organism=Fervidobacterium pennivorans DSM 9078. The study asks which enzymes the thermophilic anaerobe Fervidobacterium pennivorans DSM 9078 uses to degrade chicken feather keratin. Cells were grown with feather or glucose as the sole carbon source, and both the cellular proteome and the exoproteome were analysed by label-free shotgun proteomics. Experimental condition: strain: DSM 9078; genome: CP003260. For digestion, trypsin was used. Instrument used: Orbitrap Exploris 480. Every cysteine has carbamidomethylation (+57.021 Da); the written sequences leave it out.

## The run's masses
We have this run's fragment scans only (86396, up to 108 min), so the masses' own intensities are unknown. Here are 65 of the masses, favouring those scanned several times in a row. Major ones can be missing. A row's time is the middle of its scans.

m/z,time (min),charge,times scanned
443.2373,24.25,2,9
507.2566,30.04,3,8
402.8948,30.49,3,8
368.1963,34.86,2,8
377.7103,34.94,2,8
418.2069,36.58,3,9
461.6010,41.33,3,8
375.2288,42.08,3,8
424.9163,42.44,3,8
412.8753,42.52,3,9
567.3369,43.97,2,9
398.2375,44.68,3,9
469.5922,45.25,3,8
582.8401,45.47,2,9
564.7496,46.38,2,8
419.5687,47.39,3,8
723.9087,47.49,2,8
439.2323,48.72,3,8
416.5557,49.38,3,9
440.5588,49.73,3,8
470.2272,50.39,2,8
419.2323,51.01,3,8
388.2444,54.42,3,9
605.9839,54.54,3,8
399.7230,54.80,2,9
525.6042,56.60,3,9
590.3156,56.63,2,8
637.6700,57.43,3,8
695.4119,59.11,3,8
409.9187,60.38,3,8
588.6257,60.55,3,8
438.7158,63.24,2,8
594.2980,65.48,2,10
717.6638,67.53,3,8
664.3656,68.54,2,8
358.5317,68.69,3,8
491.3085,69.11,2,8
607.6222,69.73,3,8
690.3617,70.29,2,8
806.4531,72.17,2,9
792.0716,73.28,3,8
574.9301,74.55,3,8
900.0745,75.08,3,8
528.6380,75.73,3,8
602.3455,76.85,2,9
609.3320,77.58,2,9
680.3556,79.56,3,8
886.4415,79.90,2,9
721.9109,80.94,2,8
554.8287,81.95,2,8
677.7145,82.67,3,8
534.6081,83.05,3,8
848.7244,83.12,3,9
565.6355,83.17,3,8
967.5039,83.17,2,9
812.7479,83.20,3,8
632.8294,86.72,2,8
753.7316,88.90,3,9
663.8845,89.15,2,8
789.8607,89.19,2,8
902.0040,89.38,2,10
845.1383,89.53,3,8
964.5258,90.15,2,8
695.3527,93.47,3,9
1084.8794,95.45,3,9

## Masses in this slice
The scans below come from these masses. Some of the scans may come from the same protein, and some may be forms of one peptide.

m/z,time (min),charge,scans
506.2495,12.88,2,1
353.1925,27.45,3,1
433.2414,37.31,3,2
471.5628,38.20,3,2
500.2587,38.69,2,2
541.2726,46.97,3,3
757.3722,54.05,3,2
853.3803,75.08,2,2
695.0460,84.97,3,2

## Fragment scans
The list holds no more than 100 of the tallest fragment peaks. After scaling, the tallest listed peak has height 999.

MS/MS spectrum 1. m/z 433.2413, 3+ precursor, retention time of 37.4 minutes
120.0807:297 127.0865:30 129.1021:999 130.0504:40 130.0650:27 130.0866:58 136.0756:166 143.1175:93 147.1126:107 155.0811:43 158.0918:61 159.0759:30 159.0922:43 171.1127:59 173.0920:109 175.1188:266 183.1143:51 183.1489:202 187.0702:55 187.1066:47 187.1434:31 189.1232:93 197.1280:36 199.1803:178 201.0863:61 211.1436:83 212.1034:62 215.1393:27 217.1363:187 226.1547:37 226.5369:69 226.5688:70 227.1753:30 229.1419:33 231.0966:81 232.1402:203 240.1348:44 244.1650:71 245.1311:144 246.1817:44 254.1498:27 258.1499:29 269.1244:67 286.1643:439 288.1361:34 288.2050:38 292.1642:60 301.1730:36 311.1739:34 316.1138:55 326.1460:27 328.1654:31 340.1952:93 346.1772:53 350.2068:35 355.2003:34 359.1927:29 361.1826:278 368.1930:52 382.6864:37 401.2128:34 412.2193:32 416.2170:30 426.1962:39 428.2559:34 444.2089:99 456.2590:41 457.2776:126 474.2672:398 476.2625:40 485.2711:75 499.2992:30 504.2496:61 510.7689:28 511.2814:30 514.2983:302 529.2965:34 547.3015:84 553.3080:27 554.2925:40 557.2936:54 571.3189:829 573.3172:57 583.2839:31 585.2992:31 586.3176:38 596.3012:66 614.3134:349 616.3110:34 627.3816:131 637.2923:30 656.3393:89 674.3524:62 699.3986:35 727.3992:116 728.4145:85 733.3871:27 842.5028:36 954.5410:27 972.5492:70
Peak annotations: 175.1188 y1, 232.1402 y2, 361.1826 y3, 474.2672 y4, 571.3189 y5, 286.1643 y5(2+), 171.1127 b2, 485.2711 b5, 614.3134 b6, 727.3992 b7, 158.0918 y1-NH3, 456.2590 y4-H2O, 553.3080 y5-H2O, 554.2925 y5-NH3, 596.3012 b6-H2O, 355.2003 b7-H2O(2+), 143.1175 a2, 457.2776 a5, 586.3176 a6, 699.3986 a7, 316.1138 internal GEE, 444.2089 internal KGEE
Putative IDs:
#1 GLKGEEIPLEGR, 0.99

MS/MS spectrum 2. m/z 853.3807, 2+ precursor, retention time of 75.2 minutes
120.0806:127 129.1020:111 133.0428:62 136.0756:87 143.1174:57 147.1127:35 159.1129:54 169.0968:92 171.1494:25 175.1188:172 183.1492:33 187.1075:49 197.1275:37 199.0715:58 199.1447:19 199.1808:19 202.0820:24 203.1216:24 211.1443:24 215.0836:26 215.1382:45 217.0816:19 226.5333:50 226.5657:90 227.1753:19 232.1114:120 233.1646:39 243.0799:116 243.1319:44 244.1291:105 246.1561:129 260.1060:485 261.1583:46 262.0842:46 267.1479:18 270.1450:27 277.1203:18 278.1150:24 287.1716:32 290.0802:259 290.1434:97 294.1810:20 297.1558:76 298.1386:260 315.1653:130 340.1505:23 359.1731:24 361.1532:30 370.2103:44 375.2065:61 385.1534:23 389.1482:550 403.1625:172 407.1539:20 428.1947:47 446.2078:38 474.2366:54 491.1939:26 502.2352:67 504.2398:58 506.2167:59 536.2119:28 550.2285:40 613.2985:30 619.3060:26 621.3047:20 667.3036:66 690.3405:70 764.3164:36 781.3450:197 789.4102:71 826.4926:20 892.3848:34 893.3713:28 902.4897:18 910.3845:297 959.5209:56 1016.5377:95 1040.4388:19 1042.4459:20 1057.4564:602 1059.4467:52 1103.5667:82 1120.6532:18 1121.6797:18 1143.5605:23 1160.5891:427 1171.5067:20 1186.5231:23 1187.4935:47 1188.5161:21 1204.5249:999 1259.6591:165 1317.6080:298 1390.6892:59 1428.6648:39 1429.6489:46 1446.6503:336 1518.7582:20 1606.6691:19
Peak annotations: 175.1188 y1, 246.1561 y2, 504.2398 y4, 667.3036 y5, 781.3450 y6, 910.3845 y7, 1057.4564 y8, 1204.5249 y9, 1317.6080 y10, 1446.6503 y11, 1606.6691 y12, 260.1060 b2, 389.1482 b3, 502.2352 b4, 764.3164 y6-NH3, 892.3848 y7-H2O, 1040.4388 y8-NH3, 1186.5231 y9-H2O, 1187.4935 y9-NH3, 232.1114 a2, 361.1532 a3, 474.2366 a4, 215.1382 internal EI-CO, 233.1646 internal IF-CO, 243.1319 internal EI, 261.1583 internal IF, 262.0842 internal CE-CO, 277.1203 internal FE, 278.1150 internal NY, 290.0802 internal CE, 385.1534 internal CEI-H2O, 403.1625 internal CEI, 407.1539 internal ENY, 550.2285 internal CEIF, 120.0806 immonium F, 133.0428 immonium C(cam), 136.0756 immonium Y
Putative IDs:
#1 VCEIFFENYEEAR, 0.99
Probable second peptide in the scan: SVGAMVGSGGIVAITDDR, 2+, precursor 852.93. Ions: 187.1075 b2, 244.1291 b3, 290.1434 y2, 315.1653 b4, 446.2078 b5, 506.2167 y4, 619.3060 y5, 690.3405 y6, 789.4102 y7, 902.4897 y8, 1016.5377 y10, 1103.5667 y11, 1160.5891 y12, 1259.6591 y13, 1390.6892 y14, 1518.7582 y16

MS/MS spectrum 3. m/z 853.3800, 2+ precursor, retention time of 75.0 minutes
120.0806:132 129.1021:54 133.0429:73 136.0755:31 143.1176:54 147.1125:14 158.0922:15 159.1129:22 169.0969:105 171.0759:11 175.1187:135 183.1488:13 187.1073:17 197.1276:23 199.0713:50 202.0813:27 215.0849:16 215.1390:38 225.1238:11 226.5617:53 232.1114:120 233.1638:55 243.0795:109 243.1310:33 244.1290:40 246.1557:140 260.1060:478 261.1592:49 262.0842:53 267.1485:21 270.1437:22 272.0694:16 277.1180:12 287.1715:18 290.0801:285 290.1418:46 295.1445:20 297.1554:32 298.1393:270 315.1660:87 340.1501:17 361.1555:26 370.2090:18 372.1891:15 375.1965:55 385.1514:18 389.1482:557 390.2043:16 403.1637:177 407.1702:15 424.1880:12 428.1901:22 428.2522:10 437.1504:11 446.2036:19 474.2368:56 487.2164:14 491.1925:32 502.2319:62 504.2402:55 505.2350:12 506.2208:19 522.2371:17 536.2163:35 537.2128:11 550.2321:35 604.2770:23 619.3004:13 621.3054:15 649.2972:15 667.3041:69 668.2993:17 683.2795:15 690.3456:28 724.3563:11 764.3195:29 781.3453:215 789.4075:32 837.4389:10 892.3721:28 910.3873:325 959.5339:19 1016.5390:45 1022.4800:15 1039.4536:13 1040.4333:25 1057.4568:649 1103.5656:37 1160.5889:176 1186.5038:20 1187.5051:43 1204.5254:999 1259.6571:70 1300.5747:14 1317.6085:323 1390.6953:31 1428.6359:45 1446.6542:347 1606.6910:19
Same precursor as scan 2 and at about the same time. Recurring here: scan 2's y5, y6, y7, y8, y9, y10, y11 and y12.
Peak annotations: 175.1187 y1, 246.1557 y2, 375.1965 y3, 504.2402 y4, 667.3041 y5, 781.3453 y6, 910.3873 y7, 1057.4568 y8, 1204.5254 y9, 1317.6085 y10, 1446.6542 y11, 1606.6910 y12, 260.1060 b2, 389.1482 b3, 502.2319 b4, 649.2972 b5, 1039.4536 b8, 158.0922 y1-NH3, 487.2164 y4-NH3, 764.3195 y6-NH3, 892.3721 y7-H2O, 1040.4333 y8-NH3, 1186.5038 y9-H2O, 1187.5051 y9-NH3, 1300.5747 y10-NH3, 1428.6359 y11-H2O, 232.1114 a2, 361.1555 a3, 474.2368 a4, 621.3054 a5, 233.1638 internal IF-CO, 261.1592 internal IF, 262.0842 internal CE-CO, 267.1485 internal FF-CO, 272.0694 internal CE-H2O, 277.1180 internal FE, 290.0801 internal CE, 295.1445 internal FF, 372.1891 internal EIF-H2O, 385.1514 internal CEI-H2O, 390.2043 internal EIF, 403.1637 internal CEI, 424.1880 internal FFE, 550.2321 internal CEIF, 120.0806 immonium F, 133.0429 immonium C(cam), 136.0755 immonium Y
Putative IDs:
#1 VCEIFFENYEEAR, 0.99
Probable second peptide in the scan: SVGAMVGSGGIVAITDDR, 2+, precursor 852.93. Ions: 187.1073 b2, 244.1290 b3, 315.1660 b4, 446.2036 b5, 506.2208 y4, 619.3004 y5, 690.3456 y6, 789.4075 y7, 1016.5390 y10, 1103.5656 y11, 1160.5889 y12, 1259.6571 y13, 1390.6953 y14

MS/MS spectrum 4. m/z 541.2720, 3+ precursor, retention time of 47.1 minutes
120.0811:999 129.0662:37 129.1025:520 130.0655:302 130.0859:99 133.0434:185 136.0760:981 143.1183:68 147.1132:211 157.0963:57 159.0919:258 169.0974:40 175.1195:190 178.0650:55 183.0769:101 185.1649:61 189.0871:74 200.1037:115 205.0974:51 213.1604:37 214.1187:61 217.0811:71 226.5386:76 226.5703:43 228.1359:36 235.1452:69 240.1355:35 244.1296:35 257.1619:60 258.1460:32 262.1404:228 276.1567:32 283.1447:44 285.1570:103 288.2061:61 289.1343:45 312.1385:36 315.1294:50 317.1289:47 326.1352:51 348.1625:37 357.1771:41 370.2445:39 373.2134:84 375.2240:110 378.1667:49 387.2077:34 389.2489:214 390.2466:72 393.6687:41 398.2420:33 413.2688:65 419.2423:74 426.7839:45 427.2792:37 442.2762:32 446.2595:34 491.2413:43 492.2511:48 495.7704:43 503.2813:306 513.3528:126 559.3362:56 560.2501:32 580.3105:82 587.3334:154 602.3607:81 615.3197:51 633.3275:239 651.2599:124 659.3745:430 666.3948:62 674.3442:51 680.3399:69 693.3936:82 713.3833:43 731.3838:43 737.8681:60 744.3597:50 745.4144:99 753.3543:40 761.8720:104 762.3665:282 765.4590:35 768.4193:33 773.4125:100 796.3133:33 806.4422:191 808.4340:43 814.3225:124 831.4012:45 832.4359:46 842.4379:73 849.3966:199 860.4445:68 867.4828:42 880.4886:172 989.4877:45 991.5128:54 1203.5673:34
Peak annotations: 175.1195 y1, 288.2061 y2, 389.2489 y3, 633.3275 y5, 762.3665 y6, 849.3966 y7, 1203.5673 y10, 680.3399 y11(2+), 761.8720 y12(2+), 419.2423 b3, 587.3334 b5, 773.4125 b6, 387.2077 b6(2+), 860.4445 b7, 989.4877 b8, 244.1296 y4-NH3(2+), 744.3597 y6-H2O, 753.3543 y12-NH3(2+), 842.4379 b7-H2O, 235.1452 a2, 559.3362 a5, 745.4144 a6, 136.0760 immonium Y, 159.0919 immonium W
Putative IDs:
#1 VYRPAWSEEDTLR, 0.99
Probable second peptide in the scan: CKTTCYFGVGAIDK, 3+, precursor 540.59. Ions: 147.1132 y1, 262.1404 y2, 289.1343 b2, 375.2240 y3, 446.2595 y4, 503.2813 y5, 651.2599 b5, 659.3745 y7, 806.4422 y8, 814.3225 b6

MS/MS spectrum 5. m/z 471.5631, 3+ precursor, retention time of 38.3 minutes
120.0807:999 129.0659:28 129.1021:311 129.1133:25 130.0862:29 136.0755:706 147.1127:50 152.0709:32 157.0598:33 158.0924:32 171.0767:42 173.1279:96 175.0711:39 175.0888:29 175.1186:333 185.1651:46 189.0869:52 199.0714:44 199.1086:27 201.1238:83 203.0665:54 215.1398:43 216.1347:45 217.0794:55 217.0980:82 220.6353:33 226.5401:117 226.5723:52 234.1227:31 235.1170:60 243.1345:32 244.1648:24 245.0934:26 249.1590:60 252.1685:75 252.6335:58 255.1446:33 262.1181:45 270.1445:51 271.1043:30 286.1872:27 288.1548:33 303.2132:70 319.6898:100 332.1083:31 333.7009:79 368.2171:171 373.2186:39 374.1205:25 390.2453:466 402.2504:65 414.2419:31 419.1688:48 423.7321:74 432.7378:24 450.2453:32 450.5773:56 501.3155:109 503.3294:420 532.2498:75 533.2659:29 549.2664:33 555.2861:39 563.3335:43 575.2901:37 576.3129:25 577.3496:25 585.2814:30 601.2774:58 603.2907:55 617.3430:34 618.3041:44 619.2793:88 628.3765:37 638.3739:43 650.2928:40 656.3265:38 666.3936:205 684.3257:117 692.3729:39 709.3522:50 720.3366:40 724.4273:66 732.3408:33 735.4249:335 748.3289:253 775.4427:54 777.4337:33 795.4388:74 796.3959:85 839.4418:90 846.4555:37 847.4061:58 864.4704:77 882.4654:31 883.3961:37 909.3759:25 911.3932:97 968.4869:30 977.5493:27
Peak annotations: 175.1186 y1, 303.2132 y2, 450.2453 y3, 563.3335 y4, 692.3729 y5, 839.4418 y6, 968.4869 y7, 549.2664 y8(2+), 650.2928 y10(2+), 201.1238 b2, 158.0924 y1-NH3, 286.1872 y2-NH3, 628.3765 y5-CH4SO, 775.4427 y6-CH4SO, 173.1279 a2, 288.1548 a3, 332.1083 internal SDE, 374.1205 internal DEE, 120.0807 immonium F, 129.1133 immonium R
Putative IDs:
#1 LSDEEFEIM[+15.9949]KR, 0.99
Probable second peptide in the scan: FNSSIEPHVINR, 3+, precursor 471.58. Ions: 262.1181 b2, 501.3155 y4, 638.3739 y5, 735.4249 y6, 864.4704 y7, 977.5493 y8

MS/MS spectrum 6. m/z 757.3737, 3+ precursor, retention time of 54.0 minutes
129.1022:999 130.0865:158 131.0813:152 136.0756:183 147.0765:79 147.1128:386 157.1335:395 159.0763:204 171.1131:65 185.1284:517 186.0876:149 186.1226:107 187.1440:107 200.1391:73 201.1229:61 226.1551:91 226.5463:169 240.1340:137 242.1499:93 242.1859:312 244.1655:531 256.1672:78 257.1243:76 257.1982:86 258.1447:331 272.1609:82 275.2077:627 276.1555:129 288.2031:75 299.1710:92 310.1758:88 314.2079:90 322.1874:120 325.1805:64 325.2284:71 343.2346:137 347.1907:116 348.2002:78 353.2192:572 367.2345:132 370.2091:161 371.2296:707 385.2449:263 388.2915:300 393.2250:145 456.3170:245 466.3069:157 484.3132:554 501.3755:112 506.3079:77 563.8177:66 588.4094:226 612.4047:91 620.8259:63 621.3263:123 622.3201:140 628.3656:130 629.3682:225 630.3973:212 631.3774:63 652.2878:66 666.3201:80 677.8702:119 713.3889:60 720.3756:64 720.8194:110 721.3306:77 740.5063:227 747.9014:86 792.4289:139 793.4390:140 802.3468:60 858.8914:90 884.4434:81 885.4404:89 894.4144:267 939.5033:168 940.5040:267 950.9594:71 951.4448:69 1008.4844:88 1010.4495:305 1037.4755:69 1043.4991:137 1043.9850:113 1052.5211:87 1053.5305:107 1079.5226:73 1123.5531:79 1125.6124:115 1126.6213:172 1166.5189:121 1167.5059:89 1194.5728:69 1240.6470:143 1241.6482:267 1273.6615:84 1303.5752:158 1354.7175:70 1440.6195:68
Peak annotations: 147.1128 y1, 244.1655 y2, 622.3201 y6, 1037.4755 y9, 1166.5189 y10, 1303.5752 y11, 652.2878 y11(2+), 1440.6195 y12, 720.8194 y12(2+), 802.3468 y13(2+), 858.8914 y14(2+), 894.4144 y15(2+), 950.9594 y16(2+), 1043.4991 y18(2+), 185.1284 b2, 256.1672 b3, 370.2091 b4, 129.1022 y1-H2O, 130.0865 y1-NH3, 226.1551 y2-H2O, 157.1335 a2, 257.1243 internal AAN, 299.1710 internal ANI, 136.0756 immonium Y
Putative IDs:
#1 LAANIALYHHENWDGTGYPK, 0.99

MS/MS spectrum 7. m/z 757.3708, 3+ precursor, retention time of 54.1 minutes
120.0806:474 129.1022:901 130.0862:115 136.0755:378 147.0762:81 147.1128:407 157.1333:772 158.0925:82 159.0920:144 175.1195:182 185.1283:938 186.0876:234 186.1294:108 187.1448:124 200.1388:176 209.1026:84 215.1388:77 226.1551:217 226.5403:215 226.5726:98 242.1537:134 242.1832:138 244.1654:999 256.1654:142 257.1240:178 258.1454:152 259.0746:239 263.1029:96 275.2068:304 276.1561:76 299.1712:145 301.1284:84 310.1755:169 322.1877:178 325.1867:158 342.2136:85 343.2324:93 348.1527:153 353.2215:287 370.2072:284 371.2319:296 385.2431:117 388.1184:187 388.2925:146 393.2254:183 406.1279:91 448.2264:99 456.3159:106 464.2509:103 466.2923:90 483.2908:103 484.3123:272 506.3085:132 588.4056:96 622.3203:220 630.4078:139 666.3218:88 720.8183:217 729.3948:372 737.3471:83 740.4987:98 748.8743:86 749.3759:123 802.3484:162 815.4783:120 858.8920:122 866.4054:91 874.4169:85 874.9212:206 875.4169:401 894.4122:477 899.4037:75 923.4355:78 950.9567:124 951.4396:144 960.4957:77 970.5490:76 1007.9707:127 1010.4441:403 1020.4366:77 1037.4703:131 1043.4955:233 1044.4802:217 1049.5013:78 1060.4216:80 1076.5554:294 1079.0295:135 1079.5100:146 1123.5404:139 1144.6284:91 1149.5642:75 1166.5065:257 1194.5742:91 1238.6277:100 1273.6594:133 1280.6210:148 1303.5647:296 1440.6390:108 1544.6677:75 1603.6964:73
The same precursor as scan 6 and at about the same time. Shared peaks include scan 6's y11, y12, y12(2+), y13(2+), y14(2+), y15(2+), y16(2+) and y18(2+).
Peak annotations: 147.1128 y1, 244.1654 y2, 464.2509 y4, 622.3203 y6, 737.3471 y7, 923.4355 y8, 1037.4703 y9, 1166.5065 y10, 1303.5647 y11, 1440.6390 y12, 720.8183 y12(2+), 1603.6964 y13, 802.3484 y13(2+), 858.8920 y14(2+), 894.4122 y15(2+), 950.9567 y16(2+), 1007.9707 y17(2+), 1043.4955 y18(2+), 185.1283 b2, 256.1654 b3, 370.2072 b4, 483.2908 b5, 129.1022 y1-H2O, 130.0862 y1-NH3, 226.1551 y2-H2O, 1020.4366 y9-NH3, 157.1333 a2, 342.2136 a4, 257.1240 internal AAN, 299.1712 internal ANI, 136.0755 immonium Y, 159.0920 immonium W, 186.1294 b2 13C
Putative IDs:
#1 LAANIALYHHENWDGTGYPK, 0.99

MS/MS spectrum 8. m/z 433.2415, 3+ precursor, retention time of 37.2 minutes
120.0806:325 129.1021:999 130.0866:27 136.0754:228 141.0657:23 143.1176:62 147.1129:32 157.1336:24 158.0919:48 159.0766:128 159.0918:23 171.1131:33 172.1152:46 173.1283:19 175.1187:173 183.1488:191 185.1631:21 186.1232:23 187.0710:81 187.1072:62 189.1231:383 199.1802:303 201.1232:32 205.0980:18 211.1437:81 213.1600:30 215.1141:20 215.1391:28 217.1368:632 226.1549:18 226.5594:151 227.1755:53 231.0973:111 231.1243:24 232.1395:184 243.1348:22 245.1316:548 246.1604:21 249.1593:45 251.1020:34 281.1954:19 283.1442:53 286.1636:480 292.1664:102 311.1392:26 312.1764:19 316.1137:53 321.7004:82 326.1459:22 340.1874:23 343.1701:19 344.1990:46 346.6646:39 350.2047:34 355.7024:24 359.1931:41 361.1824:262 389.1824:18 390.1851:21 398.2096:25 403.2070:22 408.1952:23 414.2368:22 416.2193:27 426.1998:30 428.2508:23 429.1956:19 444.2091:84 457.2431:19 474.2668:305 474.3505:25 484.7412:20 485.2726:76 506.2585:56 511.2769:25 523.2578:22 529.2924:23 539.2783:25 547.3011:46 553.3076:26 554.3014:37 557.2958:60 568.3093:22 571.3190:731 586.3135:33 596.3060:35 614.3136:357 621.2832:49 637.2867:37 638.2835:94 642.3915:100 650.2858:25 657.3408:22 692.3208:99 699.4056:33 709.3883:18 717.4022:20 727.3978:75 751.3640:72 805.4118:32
Same precursor as scan 1 and at about the same time. Recurring here: that scan's b6, b7, y1, y2, y3, y4, y5 and y5(2+).
Peak annotations: 175.1187 y1, 232.1395 y2, 361.1824 y3, 474.2668 y4, 571.3190 y5, 286.1636 y5(2+), 414.2368 y11(3+), 171.1131 b2, 485.2726 b5, 614.3136 b6, 727.3978 b7, 158.0919 y1-NH3, 215.1141 y2-NH3, 343.1701 y3-H2O, 457.2431 y4-NH3, 553.3076 y5-H2O, 281.1954 b3-H2O, 596.3060 b6-H2O, 709.3883 b7-H2O, 143.1176 a2, 699.4056 a7, 316.1137 internal GEE, 340.1874 internal EIP, 428.2508 internal LKGE, 429.1956 internal GEEI, 444.2091 internal KGEE
Putative IDs:
#1 GLKGEEIPLEGR, 0.99

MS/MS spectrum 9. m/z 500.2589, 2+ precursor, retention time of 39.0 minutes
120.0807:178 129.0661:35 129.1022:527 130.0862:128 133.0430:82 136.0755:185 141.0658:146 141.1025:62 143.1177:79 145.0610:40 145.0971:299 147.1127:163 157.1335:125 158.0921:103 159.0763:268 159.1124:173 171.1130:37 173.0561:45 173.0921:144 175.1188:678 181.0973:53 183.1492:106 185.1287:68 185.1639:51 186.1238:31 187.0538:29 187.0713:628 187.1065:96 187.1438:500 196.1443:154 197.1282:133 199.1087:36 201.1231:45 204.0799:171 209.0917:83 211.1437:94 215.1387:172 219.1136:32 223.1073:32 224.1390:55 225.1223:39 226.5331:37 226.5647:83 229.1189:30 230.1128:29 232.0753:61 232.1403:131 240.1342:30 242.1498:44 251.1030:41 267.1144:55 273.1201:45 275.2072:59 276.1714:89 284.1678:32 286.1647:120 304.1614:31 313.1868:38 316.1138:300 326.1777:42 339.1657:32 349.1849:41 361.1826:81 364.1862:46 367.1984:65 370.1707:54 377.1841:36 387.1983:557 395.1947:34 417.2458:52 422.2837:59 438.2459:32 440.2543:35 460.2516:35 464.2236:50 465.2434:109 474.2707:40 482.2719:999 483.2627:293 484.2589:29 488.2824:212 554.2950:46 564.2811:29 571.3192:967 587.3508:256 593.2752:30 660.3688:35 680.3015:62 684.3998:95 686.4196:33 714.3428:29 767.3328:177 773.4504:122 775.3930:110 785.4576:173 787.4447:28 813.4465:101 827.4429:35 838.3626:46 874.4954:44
Against scan 1, this peptide measures about 298.20 Da lighter. Recurring here: that scan's y1, y2, y3, y4, y5 and y5(2+). Shifted by that mass: scan 1's b5 to 187.0713 (b2 here), b6 to 316.1138 (b3 here).
Peak annotations: 175.1188 y1, 232.1403 y2, 361.1826 y3, 474.2707 y4, 571.3192 y5, 286.1647 y5(2+), 684.3998 y6, 813.4465 y7, 187.0713 b2, 316.1138 b3, 158.0921 y1-NH3, 554.2950 y5-NH3, 159.0763 a2
Putative IDs:
#1 GEEIPLEGR, 0.99

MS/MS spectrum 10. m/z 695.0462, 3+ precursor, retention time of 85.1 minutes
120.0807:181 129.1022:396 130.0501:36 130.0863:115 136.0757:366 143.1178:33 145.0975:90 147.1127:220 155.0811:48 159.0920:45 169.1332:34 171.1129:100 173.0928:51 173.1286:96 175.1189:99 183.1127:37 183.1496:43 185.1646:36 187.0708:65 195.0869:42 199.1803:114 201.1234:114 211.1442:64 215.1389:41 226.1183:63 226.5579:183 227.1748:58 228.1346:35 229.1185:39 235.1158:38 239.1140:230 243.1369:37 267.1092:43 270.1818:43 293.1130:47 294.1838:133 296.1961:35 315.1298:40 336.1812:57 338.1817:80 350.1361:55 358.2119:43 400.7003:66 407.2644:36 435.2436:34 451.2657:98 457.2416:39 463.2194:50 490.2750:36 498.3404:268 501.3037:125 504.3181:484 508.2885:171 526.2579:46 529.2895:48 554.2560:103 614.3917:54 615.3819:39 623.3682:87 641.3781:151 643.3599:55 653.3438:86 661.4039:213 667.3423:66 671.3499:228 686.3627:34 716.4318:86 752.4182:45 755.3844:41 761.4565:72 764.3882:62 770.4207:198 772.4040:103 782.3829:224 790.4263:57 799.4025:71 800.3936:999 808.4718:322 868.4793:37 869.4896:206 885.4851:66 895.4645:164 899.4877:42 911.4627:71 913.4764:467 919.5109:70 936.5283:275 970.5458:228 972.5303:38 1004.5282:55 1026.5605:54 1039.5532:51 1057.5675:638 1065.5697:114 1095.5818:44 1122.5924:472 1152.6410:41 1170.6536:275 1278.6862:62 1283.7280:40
Peak annotations: 147.1127 y1, 294.1838 y2, 407.2644 y3, 504.3181 y4, 641.3781 y5, 770.4207 y6, 869.4896 y7, 435.2436 y7(2+), 970.5458 y8, 1057.5675 y9, 529.2895 y9(2+), 1170.6536 y10, 1283.7280 y11, 239.1140 b2, 338.1817 b3, 451.2657 b4, 508.2885 b5, 671.3499 b6, 336.1812 b6(2+), 800.3936 b7, 400.7003 b7(2+), 913.4764 b8, 457.2416 b8(2+), 1026.5605 b9, 129.1022 y1-H2O, 130.0863 y1-NH3, 1039.5532 y9-H2O, 1152.6410 y10-H2O, 490.2750 b5-H2O, 653.3438 b6-H2O, 782.3829 b7-H2O, 1095.5818 b10-H2O, 643.3599 a6, 772.4040 a7, 885.4851 a8, 143.1178 internal IG-CO, 171.1129 internal IG, 173.1286 internal TV-CO, 183.1127 internal TV-H2O, 183.1496 internal PL-CO, 199.1803 internal IL-CO, 201.1234 internal TV, 211.1442 internal PL, 227.1748 internal IL, 229.1185 internal VE, 267.1092 internal EH, 270.1818 internal VIG, 293.1130 internal YE, 350.1361 internal GYE, 358.2119 internal PLF, 463.2194 internal IGYE, 120.0807 immonium F, 136.0757 immonium Y
Putative IDs:
#1 HTVIGYEILSTVEHPLFK, 0.99

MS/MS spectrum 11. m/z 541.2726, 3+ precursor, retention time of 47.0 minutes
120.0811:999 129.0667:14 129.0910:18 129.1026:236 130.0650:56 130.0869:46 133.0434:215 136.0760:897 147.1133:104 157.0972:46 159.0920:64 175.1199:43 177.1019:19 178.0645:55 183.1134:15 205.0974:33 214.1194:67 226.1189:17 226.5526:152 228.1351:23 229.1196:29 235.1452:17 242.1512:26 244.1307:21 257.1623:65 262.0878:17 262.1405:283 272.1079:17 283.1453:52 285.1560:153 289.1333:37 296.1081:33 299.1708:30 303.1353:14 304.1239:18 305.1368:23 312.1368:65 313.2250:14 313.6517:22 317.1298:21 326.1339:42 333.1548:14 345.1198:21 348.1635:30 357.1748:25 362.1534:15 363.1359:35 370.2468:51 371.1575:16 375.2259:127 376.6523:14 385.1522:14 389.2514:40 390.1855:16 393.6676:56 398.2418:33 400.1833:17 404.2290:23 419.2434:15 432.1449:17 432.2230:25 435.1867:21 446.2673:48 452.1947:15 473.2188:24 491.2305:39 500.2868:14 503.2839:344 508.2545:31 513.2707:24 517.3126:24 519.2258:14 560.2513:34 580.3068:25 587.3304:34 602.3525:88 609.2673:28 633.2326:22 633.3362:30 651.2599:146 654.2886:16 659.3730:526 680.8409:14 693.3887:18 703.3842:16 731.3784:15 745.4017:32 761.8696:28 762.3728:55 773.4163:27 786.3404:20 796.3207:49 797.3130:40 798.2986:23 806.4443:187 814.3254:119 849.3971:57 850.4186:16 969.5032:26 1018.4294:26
Same precursor as scan 4 and at about the same time. Recurring here: that scan's b3, b5, b6, y1, y3, y6, y7 and y12(2+).
Peak annotations: 175.1199 y1, 389.2514 y3, 762.3728 y6, 849.3971 y7, 761.8696 y12(2+), 419.2434 b3, 587.3304 b5, 773.4163 b6, 244.1307 y4-NH3(2+), 235.1452 a2, 136.0760 immonium Y, 159.0920 immonium W
Putative IDs:
#1 VYRPAWSEEDTLR, 0.95
Probable second peptide in the scan: CKTTCYFGVGAIDK, 3+, precursor 540.59. Ions: 147.1133 y1, 262.1405 y2, 289.1333 b2, 375.2259 y3, 390.1855 b3, 491.2305 b4, 503.2839 y5, 602.3525 y6, 651.2599 b5, 659.3730 y7, 806.4443 y8, 814.3254 b6, 969.5032 y9

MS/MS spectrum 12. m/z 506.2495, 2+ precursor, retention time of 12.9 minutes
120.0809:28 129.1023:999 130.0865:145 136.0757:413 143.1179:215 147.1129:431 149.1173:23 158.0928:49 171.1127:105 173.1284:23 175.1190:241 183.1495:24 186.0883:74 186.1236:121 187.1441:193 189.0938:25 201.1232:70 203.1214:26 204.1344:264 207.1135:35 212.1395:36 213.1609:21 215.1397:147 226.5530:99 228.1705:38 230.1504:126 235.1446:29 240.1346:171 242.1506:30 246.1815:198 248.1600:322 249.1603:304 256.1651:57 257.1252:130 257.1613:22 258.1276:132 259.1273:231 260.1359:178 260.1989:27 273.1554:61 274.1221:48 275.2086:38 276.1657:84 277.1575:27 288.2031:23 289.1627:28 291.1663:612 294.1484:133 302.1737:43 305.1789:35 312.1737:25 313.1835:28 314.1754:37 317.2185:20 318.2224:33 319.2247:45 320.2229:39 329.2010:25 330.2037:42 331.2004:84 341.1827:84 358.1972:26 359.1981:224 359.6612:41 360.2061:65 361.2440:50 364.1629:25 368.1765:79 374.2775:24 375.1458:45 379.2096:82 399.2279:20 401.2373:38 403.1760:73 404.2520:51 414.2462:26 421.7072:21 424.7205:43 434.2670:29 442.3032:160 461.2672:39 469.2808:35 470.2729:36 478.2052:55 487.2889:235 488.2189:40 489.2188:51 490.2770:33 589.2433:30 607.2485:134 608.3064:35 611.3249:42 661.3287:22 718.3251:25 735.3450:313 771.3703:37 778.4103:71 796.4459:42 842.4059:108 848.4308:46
Peak annotations: 147.1129 y1, 204.1344 y2, 364.1629 y3, 478.2052 y4, 607.2485 y5, 735.3450 y6, 368.1765 y6(2+), 848.4308 y7, 424.7205 y7(2+), 277.1575 b2, 129.1023 y1-H2O, 130.0865 y1-NH3, 186.1236 y2-H2O, 589.2433 y5-H2O, 718.3251 y6-NH3, 359.6612 y6-NH3(2+), 249.1603 a2, 136.0757 immonium Y
Putative IDs:
#1 YIKENCGK, 0.99

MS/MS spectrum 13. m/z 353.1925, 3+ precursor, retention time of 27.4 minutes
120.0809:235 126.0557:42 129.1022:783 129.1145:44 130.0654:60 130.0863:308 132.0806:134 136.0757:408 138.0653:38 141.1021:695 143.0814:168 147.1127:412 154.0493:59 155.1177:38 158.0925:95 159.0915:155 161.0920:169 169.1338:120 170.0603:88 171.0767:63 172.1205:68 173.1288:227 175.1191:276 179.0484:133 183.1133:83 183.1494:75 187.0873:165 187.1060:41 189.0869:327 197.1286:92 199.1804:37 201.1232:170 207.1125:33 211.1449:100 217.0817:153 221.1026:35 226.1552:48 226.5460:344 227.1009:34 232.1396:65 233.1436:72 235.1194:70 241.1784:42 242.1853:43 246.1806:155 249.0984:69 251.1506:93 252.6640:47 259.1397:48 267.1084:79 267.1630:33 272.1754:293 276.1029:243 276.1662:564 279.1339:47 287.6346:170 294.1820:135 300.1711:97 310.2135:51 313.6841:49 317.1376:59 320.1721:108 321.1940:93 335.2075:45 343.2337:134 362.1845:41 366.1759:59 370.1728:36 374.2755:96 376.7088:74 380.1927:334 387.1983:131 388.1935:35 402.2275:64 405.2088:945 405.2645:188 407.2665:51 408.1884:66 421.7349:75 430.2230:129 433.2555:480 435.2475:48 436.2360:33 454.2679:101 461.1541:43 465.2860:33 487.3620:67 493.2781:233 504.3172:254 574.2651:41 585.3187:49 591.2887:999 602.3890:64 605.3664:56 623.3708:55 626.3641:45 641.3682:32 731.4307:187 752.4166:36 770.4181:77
Relative to scan 10, the neutral mass is about 1025.56 Da lighter. The peaks in common include scan 10's y1, y2, y3, y4, y5, y6 and y7(2+).
Peak annotations: 147.1127 y1, 294.1820 y2, 407.2665 y3, 504.3172 y4, 252.6640 y4(2+), 641.3682 y5, 321.1940 y5(2+), 770.4181 y6, 435.2475 y7(2+), 189.0869 b2, 129.1022 y1-H2O, 130.0863 y1-NH3, 752.4166 y6-H2O, 376.7088 y6-H2O(2+), 171.0767 b2-H2O, 161.0920 a2, 120.0809 immonium F
Putative IDs:
#1 STVEHPLFK, 0.99

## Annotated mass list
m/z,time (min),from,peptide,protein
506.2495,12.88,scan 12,YIKENCGK,Response regulator containing a CheY-like receiver domain and an HD-GYP domain (H9UEN9)
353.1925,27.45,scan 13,STVEHPLFK,Response regulator containing a CheY-like receiver domain and an HD-GYP domain (H9UEN9)
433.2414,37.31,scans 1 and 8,GLKGEEIPLEGR,Response regulator containing a CheY-like receiver domain and an HD-GYP domain (H9UEN9)
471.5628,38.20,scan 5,LSDEEFEIM[+15.9949]KR,Response regulator containing a CheY-like receiver domain and an HD-GYP domain (H9UEN9)
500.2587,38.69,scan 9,GEEIPLEGR,Response regulator containing a CheY-like receiver domain and an HD-GYP domain (H9UEN9)
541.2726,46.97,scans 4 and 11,VYRPAWSEEDTLR,Response regulator containing a CheY-like receiver domain and an HD-GYP domain (H9UEN9)
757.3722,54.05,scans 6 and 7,LAANIALYHHENWDGTGYPK,Response regulator containing a CheY-like receiver domain and an HD-GYP domain (H9UEN9)
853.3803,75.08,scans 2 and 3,VCEIFFENYEEAR,Response regulator containing a CheY-like receiver domain and an HD-GYP domain (H9UEN9)
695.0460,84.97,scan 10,HTVIGYEILSTVEHPLFK,Response regulator containing a CheY-like receiver domain and an HD-GYP domain (H9UEN9)

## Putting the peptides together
- Scans 1, 2, 3, 4, 5, 6, 7, 8, 9, 10, 11, 12 and 13: 9 peptides of Response regulator containing a CheY-like receiver domain and an HD-GYP domain (Ferpe_1933, H9UEN9). These scans cover residues 352-412, 428-448 and 454-466 of its 477 residues.